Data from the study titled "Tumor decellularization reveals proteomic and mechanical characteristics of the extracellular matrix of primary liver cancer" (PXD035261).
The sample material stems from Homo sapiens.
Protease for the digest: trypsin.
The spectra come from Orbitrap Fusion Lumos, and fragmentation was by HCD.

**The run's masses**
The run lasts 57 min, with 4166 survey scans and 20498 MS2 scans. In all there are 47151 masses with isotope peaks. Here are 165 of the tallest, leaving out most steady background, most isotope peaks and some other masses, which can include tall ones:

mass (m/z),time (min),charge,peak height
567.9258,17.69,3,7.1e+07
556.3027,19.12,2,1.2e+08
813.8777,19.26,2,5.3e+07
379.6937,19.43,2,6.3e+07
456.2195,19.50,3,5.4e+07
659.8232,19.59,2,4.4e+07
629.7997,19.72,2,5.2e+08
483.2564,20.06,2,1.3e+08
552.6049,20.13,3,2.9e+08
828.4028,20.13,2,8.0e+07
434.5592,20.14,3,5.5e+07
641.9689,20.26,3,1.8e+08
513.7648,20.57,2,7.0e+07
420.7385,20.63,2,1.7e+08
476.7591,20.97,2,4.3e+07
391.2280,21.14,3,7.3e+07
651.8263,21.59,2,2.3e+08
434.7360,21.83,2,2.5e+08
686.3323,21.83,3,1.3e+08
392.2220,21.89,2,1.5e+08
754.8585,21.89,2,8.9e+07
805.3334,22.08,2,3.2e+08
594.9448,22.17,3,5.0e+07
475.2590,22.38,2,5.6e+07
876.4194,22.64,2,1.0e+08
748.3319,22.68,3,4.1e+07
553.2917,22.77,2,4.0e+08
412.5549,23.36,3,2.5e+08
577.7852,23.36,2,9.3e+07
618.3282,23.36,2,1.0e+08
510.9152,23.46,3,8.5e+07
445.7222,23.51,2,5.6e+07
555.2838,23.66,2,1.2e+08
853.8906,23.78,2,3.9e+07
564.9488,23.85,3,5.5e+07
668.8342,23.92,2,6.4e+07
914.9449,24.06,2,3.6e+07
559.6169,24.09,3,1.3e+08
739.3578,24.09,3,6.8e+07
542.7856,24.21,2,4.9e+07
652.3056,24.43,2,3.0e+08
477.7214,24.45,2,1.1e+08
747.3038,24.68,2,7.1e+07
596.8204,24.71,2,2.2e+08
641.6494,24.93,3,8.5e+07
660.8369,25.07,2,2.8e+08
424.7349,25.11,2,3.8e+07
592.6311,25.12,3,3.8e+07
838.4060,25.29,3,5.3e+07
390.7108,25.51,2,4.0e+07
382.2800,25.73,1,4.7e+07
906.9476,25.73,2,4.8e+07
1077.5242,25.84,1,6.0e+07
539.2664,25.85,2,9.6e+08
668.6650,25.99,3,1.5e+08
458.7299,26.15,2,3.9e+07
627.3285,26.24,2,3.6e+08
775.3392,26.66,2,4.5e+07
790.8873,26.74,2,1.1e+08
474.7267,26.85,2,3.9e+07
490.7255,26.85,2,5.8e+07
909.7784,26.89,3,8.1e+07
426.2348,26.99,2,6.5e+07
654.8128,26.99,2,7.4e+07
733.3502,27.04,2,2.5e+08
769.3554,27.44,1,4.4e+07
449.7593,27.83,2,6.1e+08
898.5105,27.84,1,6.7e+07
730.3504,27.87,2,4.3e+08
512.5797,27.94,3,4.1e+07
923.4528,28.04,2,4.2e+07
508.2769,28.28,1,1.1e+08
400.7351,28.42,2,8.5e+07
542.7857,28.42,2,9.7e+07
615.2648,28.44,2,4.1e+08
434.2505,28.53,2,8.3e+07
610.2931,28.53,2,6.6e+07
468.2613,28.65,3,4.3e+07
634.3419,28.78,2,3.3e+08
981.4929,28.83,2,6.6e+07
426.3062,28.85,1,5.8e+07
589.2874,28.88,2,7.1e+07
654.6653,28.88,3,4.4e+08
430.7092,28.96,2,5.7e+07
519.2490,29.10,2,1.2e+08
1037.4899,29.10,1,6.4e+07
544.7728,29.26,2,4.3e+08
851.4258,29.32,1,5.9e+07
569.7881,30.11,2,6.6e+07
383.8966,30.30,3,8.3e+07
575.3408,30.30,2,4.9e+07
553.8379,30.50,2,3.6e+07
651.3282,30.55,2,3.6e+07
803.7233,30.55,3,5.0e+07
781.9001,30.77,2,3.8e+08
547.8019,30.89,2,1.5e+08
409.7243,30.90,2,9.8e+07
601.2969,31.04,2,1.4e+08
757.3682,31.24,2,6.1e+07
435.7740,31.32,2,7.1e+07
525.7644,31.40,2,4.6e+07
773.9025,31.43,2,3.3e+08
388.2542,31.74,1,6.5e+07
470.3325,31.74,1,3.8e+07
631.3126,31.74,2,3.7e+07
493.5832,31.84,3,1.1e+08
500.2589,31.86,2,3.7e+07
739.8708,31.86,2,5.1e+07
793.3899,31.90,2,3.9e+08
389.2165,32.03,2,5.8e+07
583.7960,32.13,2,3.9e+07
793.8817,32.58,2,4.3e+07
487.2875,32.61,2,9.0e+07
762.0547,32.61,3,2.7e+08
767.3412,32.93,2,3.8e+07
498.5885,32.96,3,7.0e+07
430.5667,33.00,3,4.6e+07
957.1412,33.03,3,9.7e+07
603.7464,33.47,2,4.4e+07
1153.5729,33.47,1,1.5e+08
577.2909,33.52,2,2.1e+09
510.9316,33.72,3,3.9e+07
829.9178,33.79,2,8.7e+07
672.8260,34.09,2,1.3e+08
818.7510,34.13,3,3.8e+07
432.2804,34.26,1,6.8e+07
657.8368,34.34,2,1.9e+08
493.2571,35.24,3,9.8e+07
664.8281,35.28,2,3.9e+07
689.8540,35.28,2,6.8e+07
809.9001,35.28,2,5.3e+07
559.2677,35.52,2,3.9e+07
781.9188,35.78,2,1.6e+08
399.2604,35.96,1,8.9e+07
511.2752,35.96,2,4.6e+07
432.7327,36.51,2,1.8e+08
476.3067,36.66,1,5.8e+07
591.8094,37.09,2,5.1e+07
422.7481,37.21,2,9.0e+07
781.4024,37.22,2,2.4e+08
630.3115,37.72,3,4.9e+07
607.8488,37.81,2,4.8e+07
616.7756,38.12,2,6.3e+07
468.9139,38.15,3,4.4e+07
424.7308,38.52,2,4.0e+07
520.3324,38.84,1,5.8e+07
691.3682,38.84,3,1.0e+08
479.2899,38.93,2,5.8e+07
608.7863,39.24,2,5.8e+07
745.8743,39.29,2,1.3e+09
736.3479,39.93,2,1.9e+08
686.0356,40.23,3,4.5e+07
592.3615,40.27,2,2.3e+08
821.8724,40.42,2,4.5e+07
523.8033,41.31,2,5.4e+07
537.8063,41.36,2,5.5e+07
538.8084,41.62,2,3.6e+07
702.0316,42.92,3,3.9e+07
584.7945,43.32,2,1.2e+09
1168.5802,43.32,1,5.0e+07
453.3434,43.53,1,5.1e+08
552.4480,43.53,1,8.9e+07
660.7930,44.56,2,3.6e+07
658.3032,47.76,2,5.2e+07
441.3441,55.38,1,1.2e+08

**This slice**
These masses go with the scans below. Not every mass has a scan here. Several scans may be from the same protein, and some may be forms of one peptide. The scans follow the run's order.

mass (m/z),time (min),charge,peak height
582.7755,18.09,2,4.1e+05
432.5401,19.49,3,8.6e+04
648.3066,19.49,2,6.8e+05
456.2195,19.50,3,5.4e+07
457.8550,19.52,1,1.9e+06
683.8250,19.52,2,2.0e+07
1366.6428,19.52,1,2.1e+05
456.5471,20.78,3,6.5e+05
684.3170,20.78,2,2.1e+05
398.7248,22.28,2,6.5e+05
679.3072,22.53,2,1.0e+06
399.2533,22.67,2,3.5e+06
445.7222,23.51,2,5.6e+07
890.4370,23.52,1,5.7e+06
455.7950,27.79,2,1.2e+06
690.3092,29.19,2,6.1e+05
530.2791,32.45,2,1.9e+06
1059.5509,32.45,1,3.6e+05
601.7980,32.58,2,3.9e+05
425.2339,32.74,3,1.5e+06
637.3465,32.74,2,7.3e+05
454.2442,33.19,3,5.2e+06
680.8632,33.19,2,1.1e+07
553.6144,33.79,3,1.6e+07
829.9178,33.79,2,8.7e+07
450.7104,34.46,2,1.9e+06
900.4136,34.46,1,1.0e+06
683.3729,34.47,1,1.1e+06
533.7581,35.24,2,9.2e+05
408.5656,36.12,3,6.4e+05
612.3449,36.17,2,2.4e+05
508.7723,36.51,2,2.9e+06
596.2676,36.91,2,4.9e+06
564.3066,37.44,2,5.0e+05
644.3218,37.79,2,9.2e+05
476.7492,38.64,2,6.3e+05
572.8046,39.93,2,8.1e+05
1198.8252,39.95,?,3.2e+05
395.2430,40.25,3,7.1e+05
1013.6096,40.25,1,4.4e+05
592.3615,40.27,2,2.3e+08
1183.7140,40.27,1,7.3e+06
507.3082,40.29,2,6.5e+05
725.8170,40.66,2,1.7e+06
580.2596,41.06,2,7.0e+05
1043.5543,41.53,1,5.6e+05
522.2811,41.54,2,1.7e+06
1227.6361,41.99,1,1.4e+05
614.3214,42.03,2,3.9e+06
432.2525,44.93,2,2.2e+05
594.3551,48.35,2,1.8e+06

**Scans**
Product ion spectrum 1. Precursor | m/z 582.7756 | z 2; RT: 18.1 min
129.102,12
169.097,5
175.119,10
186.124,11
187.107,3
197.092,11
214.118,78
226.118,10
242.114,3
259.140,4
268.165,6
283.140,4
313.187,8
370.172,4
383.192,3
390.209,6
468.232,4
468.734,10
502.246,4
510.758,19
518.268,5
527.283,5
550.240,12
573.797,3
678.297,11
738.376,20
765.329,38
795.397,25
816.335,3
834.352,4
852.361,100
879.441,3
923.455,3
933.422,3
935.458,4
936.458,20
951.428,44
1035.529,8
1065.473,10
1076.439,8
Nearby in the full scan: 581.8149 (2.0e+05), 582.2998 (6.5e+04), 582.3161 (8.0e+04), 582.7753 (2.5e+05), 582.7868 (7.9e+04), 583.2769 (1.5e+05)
Ranked matches:
1) VNVSSQC[+57.0215]SQR (99%)
Peak labels: 169.10 (internal-VS-H2O), 175.12 (y1), 186.12 (a2), 187.11 (internal-VS), 197.09 (b2-NH3), 214.12 (b2), 313.19 (b3), 383.19 (b4-NH3), 390.21 (y3), 550.24 (y4), 678.30 (y5), 765.33 (y6), 834.35 (y7-H2O), 852.36 (y7), 933.42 (y8-H2O), 951.43 (y8), 1065.47 (y9)

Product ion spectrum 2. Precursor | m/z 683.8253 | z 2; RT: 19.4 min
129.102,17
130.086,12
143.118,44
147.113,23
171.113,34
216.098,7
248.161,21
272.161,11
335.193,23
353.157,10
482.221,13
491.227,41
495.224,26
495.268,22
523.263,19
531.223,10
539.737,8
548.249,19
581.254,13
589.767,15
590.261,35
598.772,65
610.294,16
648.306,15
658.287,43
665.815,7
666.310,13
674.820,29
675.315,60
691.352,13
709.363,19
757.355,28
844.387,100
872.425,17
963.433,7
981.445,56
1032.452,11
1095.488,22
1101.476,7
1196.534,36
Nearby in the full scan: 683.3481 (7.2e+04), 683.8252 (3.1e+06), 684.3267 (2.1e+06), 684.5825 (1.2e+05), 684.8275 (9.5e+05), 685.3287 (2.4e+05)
Ranked matches:
1) AVTNHSVYC[+57.0215]STK (99%)
Peak labels: 129.10 (y1-H2O), 130.09 (y1-NH3), 143.12 (a2), 147.11 (y1), 171.11 (b2), 216.10 (internal-TN), 248.16 (y2), 272.16 (b3), 335.19 (y3), 353.16 (internal-TNH), 482.22 (y8-H2O 2+), 491.23 (y8 2+), 495.22 (y4), 495.27 (a5), 523.26 (b5), 539.74 (y9-NH3 2+), 548.25 (y9 2+), 589.77 (y10-H2O 2+), 590.26 (y10-NH3 2+), 598.77 (y10 2+), 610.29 (b6), 648.31 (y11 2+), 658.29 (y5), 674.82 (p-H2O 2+), 675.32 (p-NH3 2+), 691.35 (b7-H2O), 709.36 (b7), 757.36 (y6), 844.39 (y7), 872.43 (b8), 963.43 (y8-H2O), 981.45 (y8), 1032.45 (b9), 1095.49 (y9), 1101.48 (b10-H2O), 1196.53 (y10)

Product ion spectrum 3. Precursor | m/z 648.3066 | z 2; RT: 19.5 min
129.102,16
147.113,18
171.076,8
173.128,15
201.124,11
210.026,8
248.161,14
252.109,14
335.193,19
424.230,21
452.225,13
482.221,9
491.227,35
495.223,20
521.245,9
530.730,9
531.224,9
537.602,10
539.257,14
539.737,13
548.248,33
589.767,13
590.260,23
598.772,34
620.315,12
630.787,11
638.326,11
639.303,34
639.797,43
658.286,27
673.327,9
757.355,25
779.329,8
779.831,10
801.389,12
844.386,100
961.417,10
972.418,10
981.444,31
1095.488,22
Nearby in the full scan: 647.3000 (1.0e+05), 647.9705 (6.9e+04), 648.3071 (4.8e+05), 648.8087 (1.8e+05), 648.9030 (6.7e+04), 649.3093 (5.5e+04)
Against scan 2, this peptide measures about 71.04 Da lighter. The two peak together, so the shorter may have broken off the longer in the ion source. Recurring here: that scan's y5, y6, y7, y8, y8 2+, y9, y9 2+ and y10 2+. Shifted by that mass: that scan's b3 to 201.12 (b2 here), b5 to 452.23 (b4 here), b6 to 539.26 (b5 here), b7 to 638.33 (b6 here), b8 to 801.39 (b7 here).
Ranked matches:
1) VTNHSVYC[+57.0215]STK (99%)
Peak labels: 129.10 (y1-H2O), 147.11 (y1), 173.13 (a2), 201.12 (b2), 248.16 (y2), 252.11 (internal-NH), 335.19 (y3), 424.23 (a4), 452.23 (b4), 482.22 (y8-H2O 2+), 491.23 (y8 2+), 495.22 (y4), 521.25 (b5-H2O), 539.26 (b5), 539.74 (y9-NH3 2+), 548.25 (y9 2+), 589.77 (y10-H2O 2+), 590.26 (y10-NH3 2+), 598.77 (y10 2+), 620.32 (b6-H2O), 638.33 (b6), 639.30 (p-H2O 2+), 639.80 (p-NH3 2+), 658.29 (y5), 757.36 (y6), 801.39 (b7), 844.39 (y7), 961.42 (b8), 981.44 (y8), 1095.49 (y9)

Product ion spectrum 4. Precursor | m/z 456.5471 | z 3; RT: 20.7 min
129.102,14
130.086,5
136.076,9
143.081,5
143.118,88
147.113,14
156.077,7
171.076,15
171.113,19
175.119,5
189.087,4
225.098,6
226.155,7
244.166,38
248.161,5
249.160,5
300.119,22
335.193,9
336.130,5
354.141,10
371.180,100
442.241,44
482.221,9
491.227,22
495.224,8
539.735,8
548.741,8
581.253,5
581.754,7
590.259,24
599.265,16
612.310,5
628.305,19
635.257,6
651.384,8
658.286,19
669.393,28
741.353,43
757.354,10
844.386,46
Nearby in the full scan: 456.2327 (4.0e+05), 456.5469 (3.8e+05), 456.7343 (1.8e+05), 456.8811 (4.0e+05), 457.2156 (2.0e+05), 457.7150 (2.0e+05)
Relative to scan 2, the neutral mass is about 0.98 Da heavier. Shared peaks include scan 2's y1, y2, y3, y4, y5, y6, y7 and y8 2+. Moved by the same mass, divided by the ion's charge: that scan's y9 2+ to 548.74, y10 2+ to 599.27.
Ranked matches:
1) AVTN[+0.9840]HSVYC[+57.0215]STK (99%)
Peak labels: 129.10 (y1-H2O), 130.09 (y1-NH3), 136.08 (Imm-Y), 143.12 (a2), 147.11 (y1), 171.08 (internal-ST-H2O), 171.11 (b2), 189.09 (internal-ST), 225.10 (internal-HS), 244.17 (a3), 248.16 (y2), 335.19 (y3), 336.13 (internal-TN[+0.9840]H-H2O), 354.14 (internal-TN[+0.9840]H), 482.22 (y8-H2O 2+), 491.23 (y8 2+), 495.22 (y4), 539.74 (y9-H2O 2+), 548.74 (y9 2+), 590.26 (y10-H2O 2+), 599.27 (y10 2+), 658.29 (y5), 757.35 (y6), 844.39 (y7)

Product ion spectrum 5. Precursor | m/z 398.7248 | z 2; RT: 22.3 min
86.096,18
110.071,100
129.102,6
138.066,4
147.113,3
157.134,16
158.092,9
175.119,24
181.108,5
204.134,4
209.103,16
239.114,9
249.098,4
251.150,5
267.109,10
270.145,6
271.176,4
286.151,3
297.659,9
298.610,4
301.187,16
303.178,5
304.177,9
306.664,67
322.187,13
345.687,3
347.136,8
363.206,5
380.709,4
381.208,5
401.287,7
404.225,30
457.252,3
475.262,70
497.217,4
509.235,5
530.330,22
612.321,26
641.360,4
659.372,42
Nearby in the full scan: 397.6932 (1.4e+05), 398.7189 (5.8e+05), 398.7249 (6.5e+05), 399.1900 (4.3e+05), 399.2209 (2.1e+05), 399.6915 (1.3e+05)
Ranked matches:
1) ALHATGAR (99%)
Peak labels: 86.10 (Imm-L/I), 110.07 (Imm-H), 157.13 (a2), 158.09 (y1-NH3), 175.12 (y1), 181.11 (internal-HA-CO), 209.10 (internal-HA), 251.15 (internal-LH), 286.15 (y3-NH3), 297.66 (y6-H2O 2+), 303.18 (y3), 304.18 (b3-H2O), 306.66 (y6 2+), 322.19 (b3), 363.21 (y7 2+), 404.23 (y4), 457.25 (y5-H2O), 475.26 (y5), 612.32 (y6)

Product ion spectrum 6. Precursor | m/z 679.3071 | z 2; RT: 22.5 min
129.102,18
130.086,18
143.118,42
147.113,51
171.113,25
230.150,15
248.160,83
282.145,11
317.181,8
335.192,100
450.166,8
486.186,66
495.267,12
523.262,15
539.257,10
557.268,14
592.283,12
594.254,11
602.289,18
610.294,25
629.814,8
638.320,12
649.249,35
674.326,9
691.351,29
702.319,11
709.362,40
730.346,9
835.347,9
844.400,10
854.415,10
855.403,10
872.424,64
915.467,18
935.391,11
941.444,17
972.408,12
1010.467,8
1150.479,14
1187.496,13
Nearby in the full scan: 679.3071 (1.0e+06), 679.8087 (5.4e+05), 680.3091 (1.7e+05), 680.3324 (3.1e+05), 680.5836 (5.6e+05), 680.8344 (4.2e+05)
Against scan 2, this peptide measures about 9.04 Da lighter. Recurring here: scan 2's b2, b5, b6, b7, b8, y1, y2 and y3. Shifted by that mass: scan 2's y4 to 486.19, y5 to 649.25, y7 to 835.35, y8 to 972.41, y10 to 1187.50.
Ranked matches:
1) AVTNHSVYC[+47.9847]STK (90%)
Peak labels: 129.10 (y1-H2O), 130.09 (y1-NH3), 143.12 (a2), 147.11 (y1), 171.11 (b2), 230.15 (y2-H2O), 248.16 (y2), 317.18 (y3-H2O), 335.19 (y3), 486.19 (y4), 495.27 (a5), 523.26 (b5), 592.28 (b6-H2O), 594.25 (y10 2+), 610.29 (b6), 649.25 (y5), 691.35 (b7-H2O), 709.36 (b7), 835.35 (y7), 854.42 (b8-H2O), 855.40 (b8-NH3), 872.42 (b8), 972.41 (y8), 1187.50 (y10)

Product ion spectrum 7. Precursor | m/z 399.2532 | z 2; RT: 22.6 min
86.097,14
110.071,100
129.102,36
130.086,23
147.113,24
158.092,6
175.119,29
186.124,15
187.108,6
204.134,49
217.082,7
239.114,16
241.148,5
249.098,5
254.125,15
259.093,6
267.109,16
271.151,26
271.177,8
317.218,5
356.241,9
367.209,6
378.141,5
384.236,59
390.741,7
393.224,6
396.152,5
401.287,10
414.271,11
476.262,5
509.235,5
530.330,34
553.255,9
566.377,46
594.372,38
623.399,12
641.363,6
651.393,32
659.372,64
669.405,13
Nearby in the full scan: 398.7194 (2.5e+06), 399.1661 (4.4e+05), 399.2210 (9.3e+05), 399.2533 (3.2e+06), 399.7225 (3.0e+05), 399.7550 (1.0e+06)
Ranked matches:
1) NRIPLGK (99%)
Peak labels: 86.10 (Imm-L/I), 129.10 (y1-H2O), 130.09 (y1-NH3), 147.11 (y1), 186.12 (y2-H2O), 187.11 (y2-NH3), 204.13 (y2), 241.15 (b4 2+), 254.13 (b2-NH3), 271.15 (b2), 317.22 (y3), 356.24 (a3), 367.21 (b3-NH3), 384.24 (b3), 390.74 (p-NH3 2+), 414.27 (y4), 566.38 (a5), 594.37 (b5), 623.40 (a6), 651.39 (b6)

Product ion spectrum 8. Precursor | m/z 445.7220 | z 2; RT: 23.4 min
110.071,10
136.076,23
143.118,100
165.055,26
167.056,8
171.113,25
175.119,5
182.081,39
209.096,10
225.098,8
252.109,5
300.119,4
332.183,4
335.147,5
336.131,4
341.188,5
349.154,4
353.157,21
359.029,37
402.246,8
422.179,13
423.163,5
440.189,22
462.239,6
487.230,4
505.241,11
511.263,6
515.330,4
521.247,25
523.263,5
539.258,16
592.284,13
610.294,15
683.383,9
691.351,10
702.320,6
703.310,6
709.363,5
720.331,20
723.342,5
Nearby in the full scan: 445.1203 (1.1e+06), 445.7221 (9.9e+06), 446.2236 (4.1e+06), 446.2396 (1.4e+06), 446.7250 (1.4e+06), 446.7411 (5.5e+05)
Compared with scan 2, this peptide measures about 476.21 Da lighter. The peaks in common include that scan's b2, b5, b6 and b7. Shifted by that mass: that scan's y5 to 182.08 (y1 here), y8 to 505.24 (y4 here), y10 to 720.33 (y6 here).
Ranked matches:
1) AVTNHSVY (98%)
Peak labels: 110.07 (Imm-H), 136.08 (Imm-Y), 143.12 (a2), 171.11 (b2), 182.08 (y1), 225.10 (internal-HS), 252.11 (internal-NH), 335.15 (internal-TNH-H2O), 353.16 (internal-TNH), 440.19 (internal-TNHS), 487.23 (y4-H2O), 505.24 (y4), 523.26 (b5), 592.28 (b6-H2O), 610.29 (b6), 691.35 (b7-H2O), 702.32 (y6-H2O), 703.31 (y6-NH3), 709.36 (b7), 720.33 (y6)

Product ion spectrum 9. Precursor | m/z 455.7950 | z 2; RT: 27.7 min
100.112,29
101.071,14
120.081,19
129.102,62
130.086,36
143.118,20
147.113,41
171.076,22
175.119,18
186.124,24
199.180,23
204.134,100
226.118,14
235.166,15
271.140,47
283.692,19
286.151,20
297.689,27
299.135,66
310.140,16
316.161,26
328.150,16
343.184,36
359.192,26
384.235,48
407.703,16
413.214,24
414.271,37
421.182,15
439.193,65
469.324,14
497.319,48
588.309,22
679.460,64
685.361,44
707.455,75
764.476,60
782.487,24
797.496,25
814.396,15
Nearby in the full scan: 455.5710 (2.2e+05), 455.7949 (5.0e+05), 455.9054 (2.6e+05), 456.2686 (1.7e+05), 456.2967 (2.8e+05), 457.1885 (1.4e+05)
Relative to scan 7, this peptide measures about 113.08 Da heavier. The peaks in common include that scan's y1, y2 and y4. Moved by the same mass, divided by the ion's charge: scan 7's b2 to 384.24 (b3 here), b3 to 497.32 (b4 here), b4 2+ to 297.69 (b5 2+ here), b5 to 707.46 (b6 here), b6 to 764.48 (b7 here).
Ranked matches:
1) LNRIPLGK (99%)
Peak labels: 129.10 (y1-H2O), 130.09 (y1-NH3), 147.11 (y1), 186.12 (y2-H2O), 204.13 (y2), 297.69 (b5 2+), 384.24 (b3), 414.27 (y4), 469.32 (a4), 497.32 (b4), 679.46 (a6), 707.46 (b6), 764.48 (b7), 797.50 (y7)

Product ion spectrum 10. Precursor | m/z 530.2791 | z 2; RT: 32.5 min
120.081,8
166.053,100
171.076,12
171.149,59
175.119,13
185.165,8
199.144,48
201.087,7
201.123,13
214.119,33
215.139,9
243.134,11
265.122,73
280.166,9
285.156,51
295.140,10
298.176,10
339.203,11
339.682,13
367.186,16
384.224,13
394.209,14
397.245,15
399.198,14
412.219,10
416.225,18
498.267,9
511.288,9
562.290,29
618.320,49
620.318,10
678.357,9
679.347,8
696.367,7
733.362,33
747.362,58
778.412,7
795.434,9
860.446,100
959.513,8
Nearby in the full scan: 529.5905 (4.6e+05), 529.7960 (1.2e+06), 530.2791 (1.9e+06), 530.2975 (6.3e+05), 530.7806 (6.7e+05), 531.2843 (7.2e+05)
Ranked matches:
1) VNAVNPTVVM[+15.9949] (99%)
Peak labels: 166.05 (y1), 201.12 (y2-CH4SO), 214.12 (b2), 265.12 (y2), 280.17 (internal-PTV-H2O), 285.16 (b3), 298.18 (internal-PTV), 384.22 (b4), 397.25 (internal-PTVV), 399.20 (internal-NAVN), 412.22 (internal-VNPT), 498.27 (b5), 562.29 (y5), 678.36 (b7-H2O), 679.35 (b7-NH3), 696.37 (b7), 778.41 (b8-NH3), 795.43 (b8)

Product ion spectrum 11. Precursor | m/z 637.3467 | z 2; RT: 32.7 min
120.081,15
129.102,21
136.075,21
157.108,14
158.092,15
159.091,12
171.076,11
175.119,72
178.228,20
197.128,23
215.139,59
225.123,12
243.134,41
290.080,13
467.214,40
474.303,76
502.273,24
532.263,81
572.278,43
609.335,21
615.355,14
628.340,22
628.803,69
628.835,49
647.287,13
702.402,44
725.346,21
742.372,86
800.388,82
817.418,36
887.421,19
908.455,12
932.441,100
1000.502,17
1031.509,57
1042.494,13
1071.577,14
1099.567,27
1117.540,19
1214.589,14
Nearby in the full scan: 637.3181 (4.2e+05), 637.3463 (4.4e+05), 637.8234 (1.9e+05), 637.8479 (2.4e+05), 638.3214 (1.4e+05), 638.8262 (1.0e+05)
Ranked matches:
1) RTQADLDSLVR (99%)
Peak labels: 157.11 (y1-H2O), 158.09 (y1-NH3), 175.12 (y1), 474.30 (y4), 572.28 (b5), 628.34 (p-H2O 2+), 628.84 (p-NH3 2+), 800.39 (b7), 887.42 (b8), 1000.50 (b9), 1071.58 (a10), 1099.57 (b10)

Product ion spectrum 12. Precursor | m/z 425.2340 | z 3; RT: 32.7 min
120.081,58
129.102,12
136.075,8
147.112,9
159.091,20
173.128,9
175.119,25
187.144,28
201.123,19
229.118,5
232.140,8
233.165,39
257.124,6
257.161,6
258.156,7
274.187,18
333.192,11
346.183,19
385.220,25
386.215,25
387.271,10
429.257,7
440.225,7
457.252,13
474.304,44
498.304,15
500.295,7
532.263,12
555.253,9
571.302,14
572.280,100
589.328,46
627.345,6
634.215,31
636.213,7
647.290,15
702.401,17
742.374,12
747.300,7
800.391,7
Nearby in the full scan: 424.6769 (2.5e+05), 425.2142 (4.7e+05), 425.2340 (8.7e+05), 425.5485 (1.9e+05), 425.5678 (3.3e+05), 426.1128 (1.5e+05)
Same neutral mass as scan 11, in a different charge state and at about the same time. The peaks in common include that scan's b5, b7, y1 and y4.
Ranked matches:
1) RTQADLDSLVR (99%)
Peak labels: 173.13 (internal-SL-CO), 175.12 (y1), 201.12 (internal-SL), 229.12 (internal-DL), 257.16 (y2-NH3), 258.16 (b2), 274.19 (y2), 386.22 (b3), 387.27 (y3), 429.26 (a4), 440.23 (b4-NH3), 457.25 (b4), 474.30 (y4), 555.25 (b5-NH3), 572.28 (b5), 589.33 (y5), 800.39 (b7)

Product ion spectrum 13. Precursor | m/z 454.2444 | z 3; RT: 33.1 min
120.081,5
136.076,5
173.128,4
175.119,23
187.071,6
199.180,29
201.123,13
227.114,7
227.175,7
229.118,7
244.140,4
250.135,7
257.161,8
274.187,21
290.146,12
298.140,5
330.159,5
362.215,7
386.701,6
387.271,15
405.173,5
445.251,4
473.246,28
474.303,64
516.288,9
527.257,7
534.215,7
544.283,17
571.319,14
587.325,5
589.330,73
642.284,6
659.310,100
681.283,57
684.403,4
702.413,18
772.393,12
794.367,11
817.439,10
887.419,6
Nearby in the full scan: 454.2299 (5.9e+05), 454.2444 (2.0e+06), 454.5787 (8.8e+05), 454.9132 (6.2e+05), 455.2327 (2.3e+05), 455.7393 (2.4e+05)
Compared with scan 12, the neutral mass is about 87.03 Da heavier. Recurring here: scan 12's y1, y2, y3, y4 and y5. Shifted by that mass: scan 12's b3 to 473.25 (b4 here), b4 to 544.28 (b5 here), b5 to 659.31 (b6 here), b7 to 887.42 (b8 here).
Ranked matches:
1) SRTQADLDSLVR (99%)
Peak labels: 173.13 (internal-SL-CO), 175.12 (y1), 187.07 (internal-AD), 201.12 (internal-SL), 227.11 (b2-NH3), 229.12 (internal-DL), 244.14 (b2), 257.16 (y2-NH3), 274.19 (y2), 330.16 (b6 2+), 386.70 (b7 2+), 387.27 (y3), 445.25 (a4), 473.25 (b4), 474.30 (y4), 516.29 (a5), 527.26 (b5-NH3), 544.28 (b5), 571.32 (y5-H2O), 589.33 (y5), 642.28 (b6-NH3), 659.31 (b6), 684.40 (y6-H2O), 702.41 (y6), 772.39 (b7), 817.44 (y7), 887.42 (b8)

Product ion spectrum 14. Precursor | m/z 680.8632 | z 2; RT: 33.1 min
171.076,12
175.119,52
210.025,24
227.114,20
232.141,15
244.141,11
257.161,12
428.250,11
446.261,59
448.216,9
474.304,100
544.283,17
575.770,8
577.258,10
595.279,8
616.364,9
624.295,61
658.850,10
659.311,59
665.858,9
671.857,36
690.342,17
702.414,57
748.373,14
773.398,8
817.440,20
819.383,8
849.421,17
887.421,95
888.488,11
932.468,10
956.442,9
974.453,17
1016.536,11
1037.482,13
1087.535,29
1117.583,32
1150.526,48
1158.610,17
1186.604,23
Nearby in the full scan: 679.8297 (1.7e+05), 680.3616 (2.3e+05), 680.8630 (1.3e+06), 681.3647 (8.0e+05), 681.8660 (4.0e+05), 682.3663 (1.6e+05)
The same neutral mass as scan 13, at another charge and at about the same time. Shared peaks include scan 13's b2, b5, b6, b8, y1, y4, y6 and y7.
Ranked matches:
1) SRTQADLDSLVR (99%)
Peak labels: 175.12 (y1), 227.11 (b2-NH3), 244.14 (b2), 257.16 (y2-NH3), 474.30 (y4), 544.28 (b5), 659.31 (b6), 671.86 (p-H2O 2+), 702.41 (y6), 817.44 (y7), 887.42 (b8), 956.44 (b9-H2O), 974.45 (b9), 1016.54 (y9), 1087.54 (b10), 1117.58 (y10), 1158.61 (a11), 1186.60 (b11)

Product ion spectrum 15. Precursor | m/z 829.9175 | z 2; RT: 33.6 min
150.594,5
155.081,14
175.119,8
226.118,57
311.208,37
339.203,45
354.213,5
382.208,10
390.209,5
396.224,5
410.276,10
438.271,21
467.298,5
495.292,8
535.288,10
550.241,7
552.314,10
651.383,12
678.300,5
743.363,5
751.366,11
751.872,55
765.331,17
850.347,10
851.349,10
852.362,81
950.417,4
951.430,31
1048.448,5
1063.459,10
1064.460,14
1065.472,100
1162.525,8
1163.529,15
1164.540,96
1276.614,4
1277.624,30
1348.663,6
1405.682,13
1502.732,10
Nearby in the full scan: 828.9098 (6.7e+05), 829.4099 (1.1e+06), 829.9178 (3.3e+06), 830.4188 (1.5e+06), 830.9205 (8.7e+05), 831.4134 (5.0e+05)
Compared with scan 1, this peptide measures about 494.28 Da heavier. Recurring here: scan 1's y1, y3, y4, y5, y6, y7, y8 and y9.
Ranked matches:
1) GVPGAIVNVSSQC[+57.0215]SQR (99%)
Peak labels: 155.08 (internal-PG), 175.12 (y1), 226.12 (internal-PGA), 339.20 (internal-PGAI), 354.21 (a5), 382.21 (b5), 390.21 (y3), 438.27 (internal-PGAIV), 467.30 (a6), 495.29 (b6), 550.24 (y4), 552.31 (internal-PGAIVN), 678.30 (y5), 743.36 (y14-NH3 2+), 751.87 (y14 2+), 765.33 (y6), 852.36 (y7), 951.43 (y8), 1048.45 (y9-NH3), 1065.47 (y9), 1164.54 (y10), 1277.62 (y11), 1348.66 (y12), 1405.68 (y13), 1502.73 (y14)

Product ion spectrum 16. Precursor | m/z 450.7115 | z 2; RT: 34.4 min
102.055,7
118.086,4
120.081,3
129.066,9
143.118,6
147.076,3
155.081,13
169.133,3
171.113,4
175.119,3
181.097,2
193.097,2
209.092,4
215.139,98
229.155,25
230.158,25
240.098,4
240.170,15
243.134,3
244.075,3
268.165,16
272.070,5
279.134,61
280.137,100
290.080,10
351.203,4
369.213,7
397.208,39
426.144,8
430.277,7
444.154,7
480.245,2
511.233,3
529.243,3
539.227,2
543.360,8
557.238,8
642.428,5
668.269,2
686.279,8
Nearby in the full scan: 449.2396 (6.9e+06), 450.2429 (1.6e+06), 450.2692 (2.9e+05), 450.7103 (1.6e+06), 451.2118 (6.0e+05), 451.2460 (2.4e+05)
Ranked matches:
1) EC[+57.0215]PGIEPV (99%)
Peak labels: 102.06 (a1), 118.09 (y1), 215.14 (y2), 268.17 (internal-PGI), 272.07 (b2-H2O), 290.08 (b2), 397.21 (internal-PGIE), 426.14 (b4-H2O), 444.15 (b4), 529.24 (a5), 539.23 (b5-H2O), 557.24 (b5), 668.27 (b6-H2O), 686.28 (b6)

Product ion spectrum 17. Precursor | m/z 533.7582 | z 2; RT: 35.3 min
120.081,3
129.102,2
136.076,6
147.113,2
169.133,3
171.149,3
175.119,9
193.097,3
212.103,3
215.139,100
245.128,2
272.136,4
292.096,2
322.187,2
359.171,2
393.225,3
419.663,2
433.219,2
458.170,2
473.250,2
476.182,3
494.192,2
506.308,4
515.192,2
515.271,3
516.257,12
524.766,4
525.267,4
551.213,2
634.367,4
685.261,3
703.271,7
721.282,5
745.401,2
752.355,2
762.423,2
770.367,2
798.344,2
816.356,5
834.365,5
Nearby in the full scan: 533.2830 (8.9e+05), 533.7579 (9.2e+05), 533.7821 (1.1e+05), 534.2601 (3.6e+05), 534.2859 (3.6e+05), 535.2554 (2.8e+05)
Ranked matches:
1) SGM[+15.9949]TTGSTLPV (80%)
Peak labels: 215.14 (y2), 292.10 (b3), 476.18 (b5-H2O), 494.19 (b5), 551.21 (b6), 721.28 (b8-H2O), 834.37 (b9-H2O)

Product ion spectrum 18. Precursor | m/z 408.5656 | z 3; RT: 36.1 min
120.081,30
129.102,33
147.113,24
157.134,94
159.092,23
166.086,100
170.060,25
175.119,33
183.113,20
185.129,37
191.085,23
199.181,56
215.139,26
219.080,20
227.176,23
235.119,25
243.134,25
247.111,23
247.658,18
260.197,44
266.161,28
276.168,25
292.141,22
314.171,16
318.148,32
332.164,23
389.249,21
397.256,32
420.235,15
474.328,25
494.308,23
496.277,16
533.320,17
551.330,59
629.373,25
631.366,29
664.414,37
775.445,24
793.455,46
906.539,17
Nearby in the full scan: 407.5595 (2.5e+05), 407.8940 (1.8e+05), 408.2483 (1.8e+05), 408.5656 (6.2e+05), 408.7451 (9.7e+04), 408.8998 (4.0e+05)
Ranked matches:
1) VM[+15.9949]ALELGPHKI (99%)
Peak labels: 183.11 (b2-CH4SO), 247.11 (b2), 247.66 (y4 2+), 260.20 (y2), 276.17 (y5 2+), 292.14 (internal-GPH), 314.17 (internal-ALE), 318.15 (b3), 332.16 (internal-M[+15.9949]AL), 397.26 (y3), 420.24 (internal-GPHK), 494.31 (y4), 496.28 (b5-CH4SO), 551.33 (y5), 664.41 (y6), 775.45 (y7-H2O), 793.46 (y7), 906.54 (y8)

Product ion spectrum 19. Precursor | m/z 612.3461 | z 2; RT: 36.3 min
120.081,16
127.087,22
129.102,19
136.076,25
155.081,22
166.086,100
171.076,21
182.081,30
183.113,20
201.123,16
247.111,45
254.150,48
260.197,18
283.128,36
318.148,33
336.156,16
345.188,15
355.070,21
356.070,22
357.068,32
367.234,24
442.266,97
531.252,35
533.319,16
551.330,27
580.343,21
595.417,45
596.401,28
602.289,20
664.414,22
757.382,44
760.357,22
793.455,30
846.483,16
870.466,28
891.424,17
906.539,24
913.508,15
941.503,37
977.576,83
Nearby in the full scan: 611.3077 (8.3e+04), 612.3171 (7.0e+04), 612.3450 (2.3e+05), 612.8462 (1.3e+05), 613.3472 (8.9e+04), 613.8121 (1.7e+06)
Same neutral mass as scan 18, in a different charge state and at about the same time. The peaks in common include that scan's b2, b3, y2, y5, y6, y7 and y8.
Ranked matches:
1) VM[+15.9949]ALELGPHKI (99%)
Peak labels: 183.11 (b2-CH4SO), 247.11 (b2), 254.15 (b3-CH4SO), 260.20 (y2), 318.15 (b3), 367.23 (b4-CH4SO), 551.33 (y5), 580.34 (p-CH4SO 2+), 664.41 (y6), 793.46 (y7), 906.54 (y8), 977.58 (y9)

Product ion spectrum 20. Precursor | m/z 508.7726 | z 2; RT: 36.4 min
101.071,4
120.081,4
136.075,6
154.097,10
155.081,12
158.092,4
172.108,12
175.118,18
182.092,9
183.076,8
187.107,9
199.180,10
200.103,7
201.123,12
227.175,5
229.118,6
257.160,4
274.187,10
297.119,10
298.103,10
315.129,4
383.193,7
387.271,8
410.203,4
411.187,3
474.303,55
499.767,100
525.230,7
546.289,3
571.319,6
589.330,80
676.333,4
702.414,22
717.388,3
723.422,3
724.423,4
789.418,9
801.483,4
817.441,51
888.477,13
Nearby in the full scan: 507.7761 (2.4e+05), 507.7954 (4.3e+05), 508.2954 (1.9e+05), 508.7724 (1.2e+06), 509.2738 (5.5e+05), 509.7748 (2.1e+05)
Against scan 11, this peptide measures about 257.15 Da lighter. Recurring here: that scan's y1 and y4. Shifted by that mass: scan 11's b5 to 315.13 (b3 here).
Ranked matches:
1) QADLDSLVR (99%)
Peak labels: 101.07 (a1), 158.09 (y1-NH3), 172.11 (a2), 175.12 (y1), 182.09 (b2-H2O), 183.08 (b2-NH3), 200.10 (b2), 201.12 (internal-SL), 229.12 (internal-DL), 257.16 (y2-NH3), 274.19 (y2), 297.12 (b3-H2O), 298.10 (b3-NH3), 315.13 (b3), 387.27 (y3), 410.20 (b4-H2O), 411.19 (b4-NH3), 474.30 (y4), 499.77 (p-H2O 2+), 525.23 (b5-H2O), 571.32 (y5-H2O), 589.33 (y5), 702.41 (y6), 817.44 (y7), 888.48 (y8)

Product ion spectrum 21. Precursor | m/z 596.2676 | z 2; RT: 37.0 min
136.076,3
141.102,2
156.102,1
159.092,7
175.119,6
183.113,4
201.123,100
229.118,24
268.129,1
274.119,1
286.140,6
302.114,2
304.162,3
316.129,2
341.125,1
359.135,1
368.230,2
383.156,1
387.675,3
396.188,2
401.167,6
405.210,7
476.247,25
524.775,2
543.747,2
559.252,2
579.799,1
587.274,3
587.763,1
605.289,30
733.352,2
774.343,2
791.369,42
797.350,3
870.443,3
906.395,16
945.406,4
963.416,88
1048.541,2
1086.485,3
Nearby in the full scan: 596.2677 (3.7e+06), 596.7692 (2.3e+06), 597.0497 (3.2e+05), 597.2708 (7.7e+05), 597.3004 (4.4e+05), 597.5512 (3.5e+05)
Ranked matches:
1) DLGDWEATER (99%)
Peak labels: 159.09 (Imm-W), 175.12 (y1), 201.12 (a2), 229.12 (b2), 268.13 (b3-H2O), 274.12 (internal-DW-CO), 286.14 (b3), 302.11 (internal-DW), 304.16 (y2), 316.13 (internal-WE), 359.14 (internal-GDW), 383.16 (b4-H2O), 387.68 (y6-NH3 2+), 396.19 (y6 2+), 401.17 (b4), 405.21 (y3), 476.25 (y4), 605.29 (y5), 774.34 (y6-NH3), 791.37 (y6), 906.40 (y7), 945.41 (y8-H2O), 963.42 (y8)

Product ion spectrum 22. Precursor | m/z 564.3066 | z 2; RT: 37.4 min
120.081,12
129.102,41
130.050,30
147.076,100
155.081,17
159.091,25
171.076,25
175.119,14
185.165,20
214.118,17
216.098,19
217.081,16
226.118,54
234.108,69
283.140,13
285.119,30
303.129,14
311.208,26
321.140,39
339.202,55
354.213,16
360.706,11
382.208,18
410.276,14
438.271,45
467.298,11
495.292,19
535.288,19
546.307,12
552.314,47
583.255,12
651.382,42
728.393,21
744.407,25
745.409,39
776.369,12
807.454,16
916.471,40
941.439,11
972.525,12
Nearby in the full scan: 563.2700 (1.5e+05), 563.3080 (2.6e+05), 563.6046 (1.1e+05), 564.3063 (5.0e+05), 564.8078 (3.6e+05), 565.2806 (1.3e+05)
Compared with scan 15, the neutral mass is about 531.22 Da lighter. The peaks in common include that scan's b5 and b6. Shifted by that mass: scan 15's y5 to 147.08 (y1 here), y6 to 234.11 (y2 here), y7 to 321.14 (y3 here).
Ranked matches:
1) GVPGAIVNVSSQ (90%)
Peak labels: 129.10 (a2), 130.05 (y1-NH3), 147.08 (y1), 216.10 (y2-H2O), 217.08 (y2-NH3), 226.12 (internal-PGA), 234.11 (y2), 303.13 (y3-H2O), 321.14 (y3), 339.20 (internal-PGAI), 354.21 (a5), 382.21 (b5), 438.27 (internal-PGAIV), 467.30 (a6), 495.29 (b6), 552.31 (internal-PGAIVN), 728.39 (y7-H2O)

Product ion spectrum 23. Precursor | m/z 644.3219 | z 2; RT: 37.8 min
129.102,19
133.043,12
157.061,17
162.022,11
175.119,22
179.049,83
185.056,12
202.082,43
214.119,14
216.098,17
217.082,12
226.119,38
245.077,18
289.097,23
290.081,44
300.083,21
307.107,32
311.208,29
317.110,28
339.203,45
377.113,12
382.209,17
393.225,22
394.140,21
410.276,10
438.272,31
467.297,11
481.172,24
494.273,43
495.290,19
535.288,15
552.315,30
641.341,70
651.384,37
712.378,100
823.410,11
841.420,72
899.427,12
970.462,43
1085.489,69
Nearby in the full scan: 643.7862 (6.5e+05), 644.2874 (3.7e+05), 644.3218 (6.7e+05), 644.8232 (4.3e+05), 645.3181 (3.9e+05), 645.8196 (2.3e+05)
Relative to scan 22, this peptide measures about 160.03 Da heavier. Shared peaks include that scan's b5 and b6. Shifted by that mass: that scan's y1 to 307.11 (y2 here), y2 to 394.14 (y3 here), y3 to 481.17 (y4 here).
Ranked matches:
1) GVPGAIVNVSSQC[+57.0215] (99%)
Peak labels: 129.10 (a2), 133.04 (Imm-C(cam)), 179.05 (y1), 226.12 (internal-PGA), 289.10 (y2-H2O), 290.08 (y2-NH3), 307.11 (y2), 339.20 (internal-PGAI), 377.11 (y3-NH3), 382.21 (b5), 394.14 (y3), 438.27 (internal-PGAIV), 467.30 (a6), 481.17 (y4), 495.29 (b6), 552.32 (internal-PGAIVN)

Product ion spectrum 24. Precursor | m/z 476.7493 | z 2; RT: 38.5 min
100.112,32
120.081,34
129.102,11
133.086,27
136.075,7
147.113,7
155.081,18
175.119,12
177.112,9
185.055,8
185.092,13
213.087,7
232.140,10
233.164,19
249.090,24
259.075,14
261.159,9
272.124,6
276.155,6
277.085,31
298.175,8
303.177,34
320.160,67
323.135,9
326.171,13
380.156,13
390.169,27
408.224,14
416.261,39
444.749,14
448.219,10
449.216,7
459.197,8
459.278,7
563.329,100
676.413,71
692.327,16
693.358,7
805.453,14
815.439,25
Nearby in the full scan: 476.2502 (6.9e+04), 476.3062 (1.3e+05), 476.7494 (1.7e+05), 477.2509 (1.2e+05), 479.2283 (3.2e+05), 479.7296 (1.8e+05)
Ranked matches:
1) M[+15.9949]ELFLAGR (99%)
Peak labels: 120.08 (Imm-F), 175.12 (y1), 213.09 (b2-CH4SO), 232.14 (y2), 233.16 (internal-LF-CO), 249.09 (a2), 259.08 (b2-H2O), 261.16 (internal-LF), 277.09 (b2), 303.18 (y3), 326.17 (b3-CH4SO), 390.17 (b3), 416.26 (y4), 444.75 (p-CH4SO 2+), 563.33 (y5), 676.41 (y6), 805.45 (y7)

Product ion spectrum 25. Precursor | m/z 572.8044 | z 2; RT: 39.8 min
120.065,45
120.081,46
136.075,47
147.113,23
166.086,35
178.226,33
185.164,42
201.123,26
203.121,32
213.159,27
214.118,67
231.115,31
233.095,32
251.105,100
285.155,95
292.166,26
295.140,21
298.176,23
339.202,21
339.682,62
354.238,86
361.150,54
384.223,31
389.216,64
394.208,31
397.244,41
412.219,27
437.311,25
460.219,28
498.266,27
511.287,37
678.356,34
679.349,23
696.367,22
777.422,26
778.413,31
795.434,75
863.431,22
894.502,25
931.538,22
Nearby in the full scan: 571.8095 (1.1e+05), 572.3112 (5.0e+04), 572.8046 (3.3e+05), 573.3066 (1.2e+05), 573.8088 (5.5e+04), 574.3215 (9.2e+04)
Compared with scan 10, the neutral mass is about 85.05 Da heavier. The peaks in common include scan 10's b2, b3, b4, b5, b7 and b8. Shifted by that mass: scan 10's y1 to 251.11 (y2 here).
Ranked matches:
1) VNAVNPTVVMT (99%)
Peak labels: 120.07 (y1), 201.12 (internal-TV), 203.12 (internal-VM-CO), 214.12 (b2), 231.12 (internal-VM), 233.10 (y2-H2O), 251.11 (y2), 285.16 (b3), 298.18 (internal-PTV), 384.22 (b4), 397.24 (internal-PTVV), 412.22 (internal-VNPT), 498.27 (b5), 678.36 (b7-H2O), 696.37 (b7), 777.42 (b8-H2O), 778.41 (b8-NH3), 795.43 (b8), 894.50 (b9)

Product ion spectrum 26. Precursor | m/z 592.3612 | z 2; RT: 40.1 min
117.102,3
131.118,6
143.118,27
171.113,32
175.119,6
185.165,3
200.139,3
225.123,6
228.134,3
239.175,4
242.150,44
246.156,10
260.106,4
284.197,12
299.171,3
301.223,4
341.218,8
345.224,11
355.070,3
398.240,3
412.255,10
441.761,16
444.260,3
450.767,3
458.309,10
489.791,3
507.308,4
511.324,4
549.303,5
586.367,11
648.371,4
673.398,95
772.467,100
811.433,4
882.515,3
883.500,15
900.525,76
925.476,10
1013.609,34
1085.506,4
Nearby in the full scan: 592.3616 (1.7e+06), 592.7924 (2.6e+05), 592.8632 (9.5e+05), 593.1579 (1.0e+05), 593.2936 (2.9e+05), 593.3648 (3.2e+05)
Ranked matches:
1) AVIQVSQIVAR (99%)
Peak labels: 143.12 (a2), 171.11 (b2), 175.12 (y1), 200.14 (internal-QV-CO), 228.13 (internal-QV), 242.15 (internal-IQ), 246.16 (y2), 284.20 (b3), 341.22 (internal-VIQ), 345.22 (y3), 412.26 (b4), 441.76 (y8-H2O 2+), 450.77 (y8 2+), 458.31 (y4), 507.31 (y9 2+), 511.32 (b5), 586.37 (y5), 673.40 (y6), 772.47 (y7), 882.52 (y8-H2O), 883.50 (y8-NH3), 900.53 (y8), 1013.61 (y9)

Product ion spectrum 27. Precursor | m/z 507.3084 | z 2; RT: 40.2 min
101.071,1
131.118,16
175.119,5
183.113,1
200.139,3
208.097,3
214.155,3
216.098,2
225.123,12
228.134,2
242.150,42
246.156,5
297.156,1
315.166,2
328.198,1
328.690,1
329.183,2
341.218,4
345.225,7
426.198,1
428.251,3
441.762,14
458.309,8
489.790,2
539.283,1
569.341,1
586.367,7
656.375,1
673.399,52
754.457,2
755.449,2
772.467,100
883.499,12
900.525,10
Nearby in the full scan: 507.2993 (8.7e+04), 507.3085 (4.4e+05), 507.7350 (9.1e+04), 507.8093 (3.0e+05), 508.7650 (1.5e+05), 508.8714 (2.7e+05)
Against scan 26, this peptide measures about 170.11 Da lighter. The two peak together, so the shorter may have broken off the longer in the ion source. The peaks in common include that scan's y1, y2, y3, y4, y5, y6, y7 and y8. Moved by the same mass: that scan's b4 to 242.15 (b2 here), b5 to 341.22 (b3 here).
Ranked matches:
1) IQVSQIVAR (99%)
Peak labels: 101.07 (Imm-Q), 175.12 (y1), 200.14 (internal-QV-CO), 214.16 (a2), 216.10 (internal-SQ), 225.12 (b2-NH3), 228.13 (internal-QV), 242.15 (b2), 246.16 (y2), 297.16 (internal-QVS-H2O), 315.17 (internal-QVS), 328.20 (y3-NH3), 328.69 (y6-NH3 2+), 329.18 (internal-SQI), 341.22 (b3), 345.23 (y3), 428.25 (b4), 441.76 (y8-H2O 2+), 458.31 (y4), 539.28 (b5-NH3), 569.34 (y5-NH3), 586.37 (y5), 656.38 (y6-NH3), 673.40 (y6), 754.46 (y7-H2O), 772.47 (y7), 883.50 (y8-NH3), 900.53 (y8)

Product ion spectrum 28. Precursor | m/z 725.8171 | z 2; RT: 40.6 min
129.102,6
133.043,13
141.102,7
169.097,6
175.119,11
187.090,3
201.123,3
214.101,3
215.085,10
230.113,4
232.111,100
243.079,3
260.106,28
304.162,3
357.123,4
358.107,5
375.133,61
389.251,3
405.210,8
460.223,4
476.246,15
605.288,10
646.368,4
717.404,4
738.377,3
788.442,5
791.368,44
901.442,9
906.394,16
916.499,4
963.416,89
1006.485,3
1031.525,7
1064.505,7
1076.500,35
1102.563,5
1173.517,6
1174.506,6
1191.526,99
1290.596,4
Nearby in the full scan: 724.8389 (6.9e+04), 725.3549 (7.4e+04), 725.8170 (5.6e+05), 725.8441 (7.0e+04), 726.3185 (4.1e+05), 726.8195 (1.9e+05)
Against scan 21, the neutral mass is about 259.10 Da heavier. The peaks in common include scan 21's y1, y2, y3, y4, y5, y6, y7 and y8.
Ranked matches:
1) C[+57.0215]VDLGDWEATER (99%)
Peak labels: 133.04 (a1), 175.12 (y1), 232.11 (a2), 260.11 (b2), 304.16 (y2), 357.12 (b3-H2O), 375.13 (b3), 405.21 (y3), 476.25 (y4), 605.29 (y5), 791.37 (y6), 906.39 (y7), 963.42 (y8), 1076.50 (y9), 1173.52 (y10-H2O), 1174.51 (y10-NH3), 1191.53 (y10), 1290.60 (y11)

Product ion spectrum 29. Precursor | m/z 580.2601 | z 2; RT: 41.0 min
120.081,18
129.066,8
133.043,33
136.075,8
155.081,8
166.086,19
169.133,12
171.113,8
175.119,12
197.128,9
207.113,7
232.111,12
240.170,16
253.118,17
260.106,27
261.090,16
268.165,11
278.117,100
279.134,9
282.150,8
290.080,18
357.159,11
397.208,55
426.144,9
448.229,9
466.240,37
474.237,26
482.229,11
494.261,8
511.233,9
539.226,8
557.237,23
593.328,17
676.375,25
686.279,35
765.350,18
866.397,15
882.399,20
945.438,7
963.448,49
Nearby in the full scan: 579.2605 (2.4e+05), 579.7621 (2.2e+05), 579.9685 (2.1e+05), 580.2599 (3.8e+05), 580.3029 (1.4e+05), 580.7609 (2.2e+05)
Against scan 16, the neutral mass is about 259.10 Da heavier. Recurring here: scan 16's b2, b5 and b6. Shifted by that mass: that scan's y2 to 474.24 (y4 here).
Ranked matches:
1) EC[+57.0215]PGIEPVC[+57.0215]V (80%)
Peak labels: 133.04 (Imm-C(cam)), 260.11 (y2-H2O), 268.17 (internal-PGI), 278.12 (y2), 290.08 (b2), 357.16 (internal-PVC[+57.0215]), 397.21 (internal-PGIE), 426.14 (b4-H2O), 474.24 (y4), 494.26 (internal-PGIEP), 539.23 (b5-H2O), 557.24 (b5), 593.33 (internal-PGIEPV), 686.28 (b6), 882.40 (b8)

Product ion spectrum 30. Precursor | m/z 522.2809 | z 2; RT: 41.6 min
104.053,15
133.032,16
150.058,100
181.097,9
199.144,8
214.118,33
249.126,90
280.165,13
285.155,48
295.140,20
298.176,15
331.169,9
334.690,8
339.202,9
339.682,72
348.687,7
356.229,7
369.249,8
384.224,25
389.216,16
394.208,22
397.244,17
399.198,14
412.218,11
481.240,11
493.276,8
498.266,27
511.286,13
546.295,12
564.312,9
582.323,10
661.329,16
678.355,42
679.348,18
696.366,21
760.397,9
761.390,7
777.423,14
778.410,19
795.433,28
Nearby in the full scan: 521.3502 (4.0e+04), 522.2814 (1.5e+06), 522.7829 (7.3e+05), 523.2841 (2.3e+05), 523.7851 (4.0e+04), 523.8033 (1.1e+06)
Against scan 10, this peptide measures about 16.00 Da lighter. Recurring here: scan 10's b2, b3, b4, b5, b7 and b8. Shifted by that mass: that scan's y1 to 150.06, y2 to 249.13, y5 to 546.30.
Ranked matches:
1) VNAVNPTVVM (99%)
Peak labels: 104.05 (Imm-M), 150.06 (y1), 199.14 (internal-VV), 214.12 (b2), 249.13 (y2), 280.17 (internal-PTV-H2O), 285.16 (b3), 298.18 (internal-PTV), 356.23 (a4), 384.22 (b4), 397.24 (internal-PTVV), 399.20 (internal-NAVN), 412.22 (internal-VNPT), 481.24 (b5-NH3), 498.27 (b5), 546.30 (y5), 678.36 (b7-H2O), 696.37 (b7), 777.42 (b8-H2O), 778.41 (b8-NH3), 795.43 (b8)

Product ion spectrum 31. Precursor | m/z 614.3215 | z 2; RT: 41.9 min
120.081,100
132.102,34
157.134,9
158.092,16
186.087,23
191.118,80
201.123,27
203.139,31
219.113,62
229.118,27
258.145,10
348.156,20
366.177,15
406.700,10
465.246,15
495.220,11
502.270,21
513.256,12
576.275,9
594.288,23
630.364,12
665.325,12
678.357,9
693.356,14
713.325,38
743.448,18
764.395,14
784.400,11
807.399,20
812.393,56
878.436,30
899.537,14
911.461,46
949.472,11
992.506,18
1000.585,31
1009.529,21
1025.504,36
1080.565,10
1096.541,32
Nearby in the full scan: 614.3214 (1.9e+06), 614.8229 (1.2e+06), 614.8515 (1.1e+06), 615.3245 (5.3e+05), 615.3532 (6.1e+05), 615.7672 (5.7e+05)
Ranked matches:
1) FAEVEHVVNAI (99%)
Peak labels: 120.08 (Imm-F), 132.10 (y1), 158.09 (internal-NA-CO), 186.09 (internal-NA), 191.12 (a2), 201.12 (internal-EV-CO), 203.14 (y2), 219.11 (b2), 229.12 (internal-EV), 348.16 (b3), 366.18 (internal-VEH), 406.70 (b7 2+), 465.25 (internal-VEHV), 495.22 (internal-EVEH), 513.26 (b9 2+), 713.33 (b6), 764.40 (y7-NH3), 784.40 (a7), 812.39 (b7), 911.46 (b8), 992.51 (y9-NH3), 1009.53 (y9), 1025.50 (b9), 1080.57 (y10), 1096.54 (b10)

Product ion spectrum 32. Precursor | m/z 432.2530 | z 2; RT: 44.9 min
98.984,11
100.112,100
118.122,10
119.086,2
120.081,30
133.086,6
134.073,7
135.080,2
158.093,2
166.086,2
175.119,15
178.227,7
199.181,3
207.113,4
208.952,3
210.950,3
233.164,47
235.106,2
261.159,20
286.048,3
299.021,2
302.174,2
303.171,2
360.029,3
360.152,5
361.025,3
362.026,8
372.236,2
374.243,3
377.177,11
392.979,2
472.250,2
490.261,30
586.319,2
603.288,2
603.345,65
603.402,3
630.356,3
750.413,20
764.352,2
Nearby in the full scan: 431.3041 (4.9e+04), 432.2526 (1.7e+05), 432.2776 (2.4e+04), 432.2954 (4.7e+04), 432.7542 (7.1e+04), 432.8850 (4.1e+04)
Ranked matches:
1) LFLLSDR (99%)
Peak labels: 120.08 (Imm-F), 158.09 (y1-NH3), 175.12 (y1), 233.16 (a2), 261.16 (b2), 302.17 (y5 2+), 360.15 (y3-NH3), 374.24 (b3), 377.18 (y3), 472.25 (y4-H2O), 490.26 (y4), 586.32 (y5-NH3), 603.35 (y5), 750.41 (y6)

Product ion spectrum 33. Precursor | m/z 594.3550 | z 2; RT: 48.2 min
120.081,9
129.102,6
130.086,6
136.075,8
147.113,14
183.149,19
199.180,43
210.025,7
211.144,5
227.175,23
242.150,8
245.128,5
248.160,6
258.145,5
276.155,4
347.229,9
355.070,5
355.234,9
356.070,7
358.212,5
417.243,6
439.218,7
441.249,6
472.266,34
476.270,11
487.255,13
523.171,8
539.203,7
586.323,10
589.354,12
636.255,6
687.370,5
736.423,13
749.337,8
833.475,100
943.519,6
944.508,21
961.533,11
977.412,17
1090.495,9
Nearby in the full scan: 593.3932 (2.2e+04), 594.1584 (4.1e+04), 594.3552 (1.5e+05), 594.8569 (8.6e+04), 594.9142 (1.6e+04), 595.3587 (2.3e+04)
Ranked matches:
1) LLQPFLEVTK (99%)
Peak labels: 120.08 (Imm-F), 129.10 (y1-H2O), 130.09 (y1-NH3), 147.11 (y1), 199.18 (a2), 227.18 (b2), 242.15 (internal-LQ), 245.13 (internal-PF), 248.16 (y2), 347.23 (y3), 355.23 (b3), 358.21 (internal-PFL), 417.24 (y7 2+), 472.27 (y8-H2O 2+), 476.27 (y4), 487.26 (internal-PFLE), 586.32 (internal-PFLEV), 589.35 (y5), 687.37 (internal-PFLEVT), 736.42 (y6), 833.48 (y7), 943.52 (y8-H2O), 944.51 (y8-NH3), 961.53 (y8)

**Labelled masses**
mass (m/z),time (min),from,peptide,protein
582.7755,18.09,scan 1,VNVSSQC[+57.0215]SQR,DCXR
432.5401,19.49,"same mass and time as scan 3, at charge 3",VTNHSVYC[+57.0215]STK,DCXR
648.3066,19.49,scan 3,VTNHSVYC[+57.0215]STK,DCXR
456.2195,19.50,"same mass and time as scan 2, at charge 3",AVTNHSVYC[+57.0215]STK,DCXR
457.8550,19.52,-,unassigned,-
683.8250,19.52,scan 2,AVTNHSVYC[+57.0215]STK,DCXR
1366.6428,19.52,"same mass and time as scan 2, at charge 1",AVTNHSVYC[+57.0215]STK,DCXR
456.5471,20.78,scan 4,AVTN[+0.9840]HSVYC[+57.0215]STK,DCXR
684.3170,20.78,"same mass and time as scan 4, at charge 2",AVTN[+0.9840]HSVYC[+57.0215]STK,DCXR
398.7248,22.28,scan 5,ALHATGAR,DCXR
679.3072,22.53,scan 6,AVTNHSVYC[+47.9847]STK,DCXR
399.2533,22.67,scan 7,NRIPLGK,DCXR
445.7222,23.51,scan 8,AVTNHSVY,DCXR
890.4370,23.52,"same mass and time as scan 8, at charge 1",AVTNHSVY,DCXR
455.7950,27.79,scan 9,LNRIPLGK,DCXR
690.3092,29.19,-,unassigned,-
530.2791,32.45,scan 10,VNAVNPTVVM[+15.9949],DCXR
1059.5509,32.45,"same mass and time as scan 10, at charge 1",VNAVNPTVVM[+15.9949],DCXR
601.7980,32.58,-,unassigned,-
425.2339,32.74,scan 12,RTQADLDSLVR,DCXR
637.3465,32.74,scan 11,RTQADLDSLVR,DCXR
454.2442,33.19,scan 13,SRTQADLDSLVR,DCXR
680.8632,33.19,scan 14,SRTQADLDSLVR,DCXR
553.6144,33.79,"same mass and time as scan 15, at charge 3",GVPGAIVNVSSQC[+57.0215]SQR,DCXR
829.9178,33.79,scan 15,GVPGAIVNVSSQC[+57.0215]SQR,DCXR
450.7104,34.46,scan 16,EC[+57.0215]PGIEPV,DCXR
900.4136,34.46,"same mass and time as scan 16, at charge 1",EC[+57.0215]PGIEPV,DCXR
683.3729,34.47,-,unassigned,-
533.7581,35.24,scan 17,SGM[+15.9949]TTGSTLPV (uncertain),"DCXR, if the peptide is right"
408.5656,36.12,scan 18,VM[+15.9949]ALELGPHKI,DCXR
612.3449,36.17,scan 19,VM[+15.9949]ALELGPHKI,DCXR
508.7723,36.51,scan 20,QADLDSLVR,DCXR
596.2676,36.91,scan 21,DLGDWEATER,DCXR
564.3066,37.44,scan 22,GVPGAIVNVSSQ,DCXR
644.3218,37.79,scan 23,GVPGAIVNVSSQC[+57.0215],DCXR
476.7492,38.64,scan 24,M[+15.9949]ELFLAGR,DCXR
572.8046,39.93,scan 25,VNAVNPTVVMT,DCXR
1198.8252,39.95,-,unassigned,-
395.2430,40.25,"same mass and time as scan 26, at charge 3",AVIQVSQIVAR,DCXR
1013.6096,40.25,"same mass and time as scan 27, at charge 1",IQVSQIVAR,DCXR
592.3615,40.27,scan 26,AVIQVSQIVAR,DCXR
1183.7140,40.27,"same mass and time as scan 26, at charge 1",AVIQVSQIVAR,DCXR
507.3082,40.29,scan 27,IQVSQIVAR,DCXR
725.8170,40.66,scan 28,C[+57.0215]VDLGDWEATER,DCXR
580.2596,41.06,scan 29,EC[+57.0215]PGIEPVC[+57.0215]V (uncertain),"DCXR, if the peptide is right"
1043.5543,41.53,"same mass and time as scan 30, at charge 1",VNAVNPTVVM,DCXR
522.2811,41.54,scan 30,VNAVNPTVVM,DCXR
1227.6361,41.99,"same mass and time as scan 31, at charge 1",FAEVEHVVNAI,DCXR
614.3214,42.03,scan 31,FAEVEHVVNAI,DCXR
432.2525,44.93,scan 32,LFLLSDR,DCXR
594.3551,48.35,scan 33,LLQPFLEVTK,DCXR

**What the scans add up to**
- Scans 1, 2, 3, 4, 5, 6, 7, 8, 9, 10, 11, 12, 13, 14, 15, 16, 18, 19, 20, 21, 22, 23, 24, 25, 26, 27, 28, 30, 31, 32 and 33: 25 peptides of L-xylulose reductase (DCXR, Q7Z4W1). These scans cover residues 1-8, 26-33, 38-69, 88-97, 110-120, 126-153, 162-172, 174-184 and 201-226 of its 244 residues. Scans 17 and 29 may belong here too.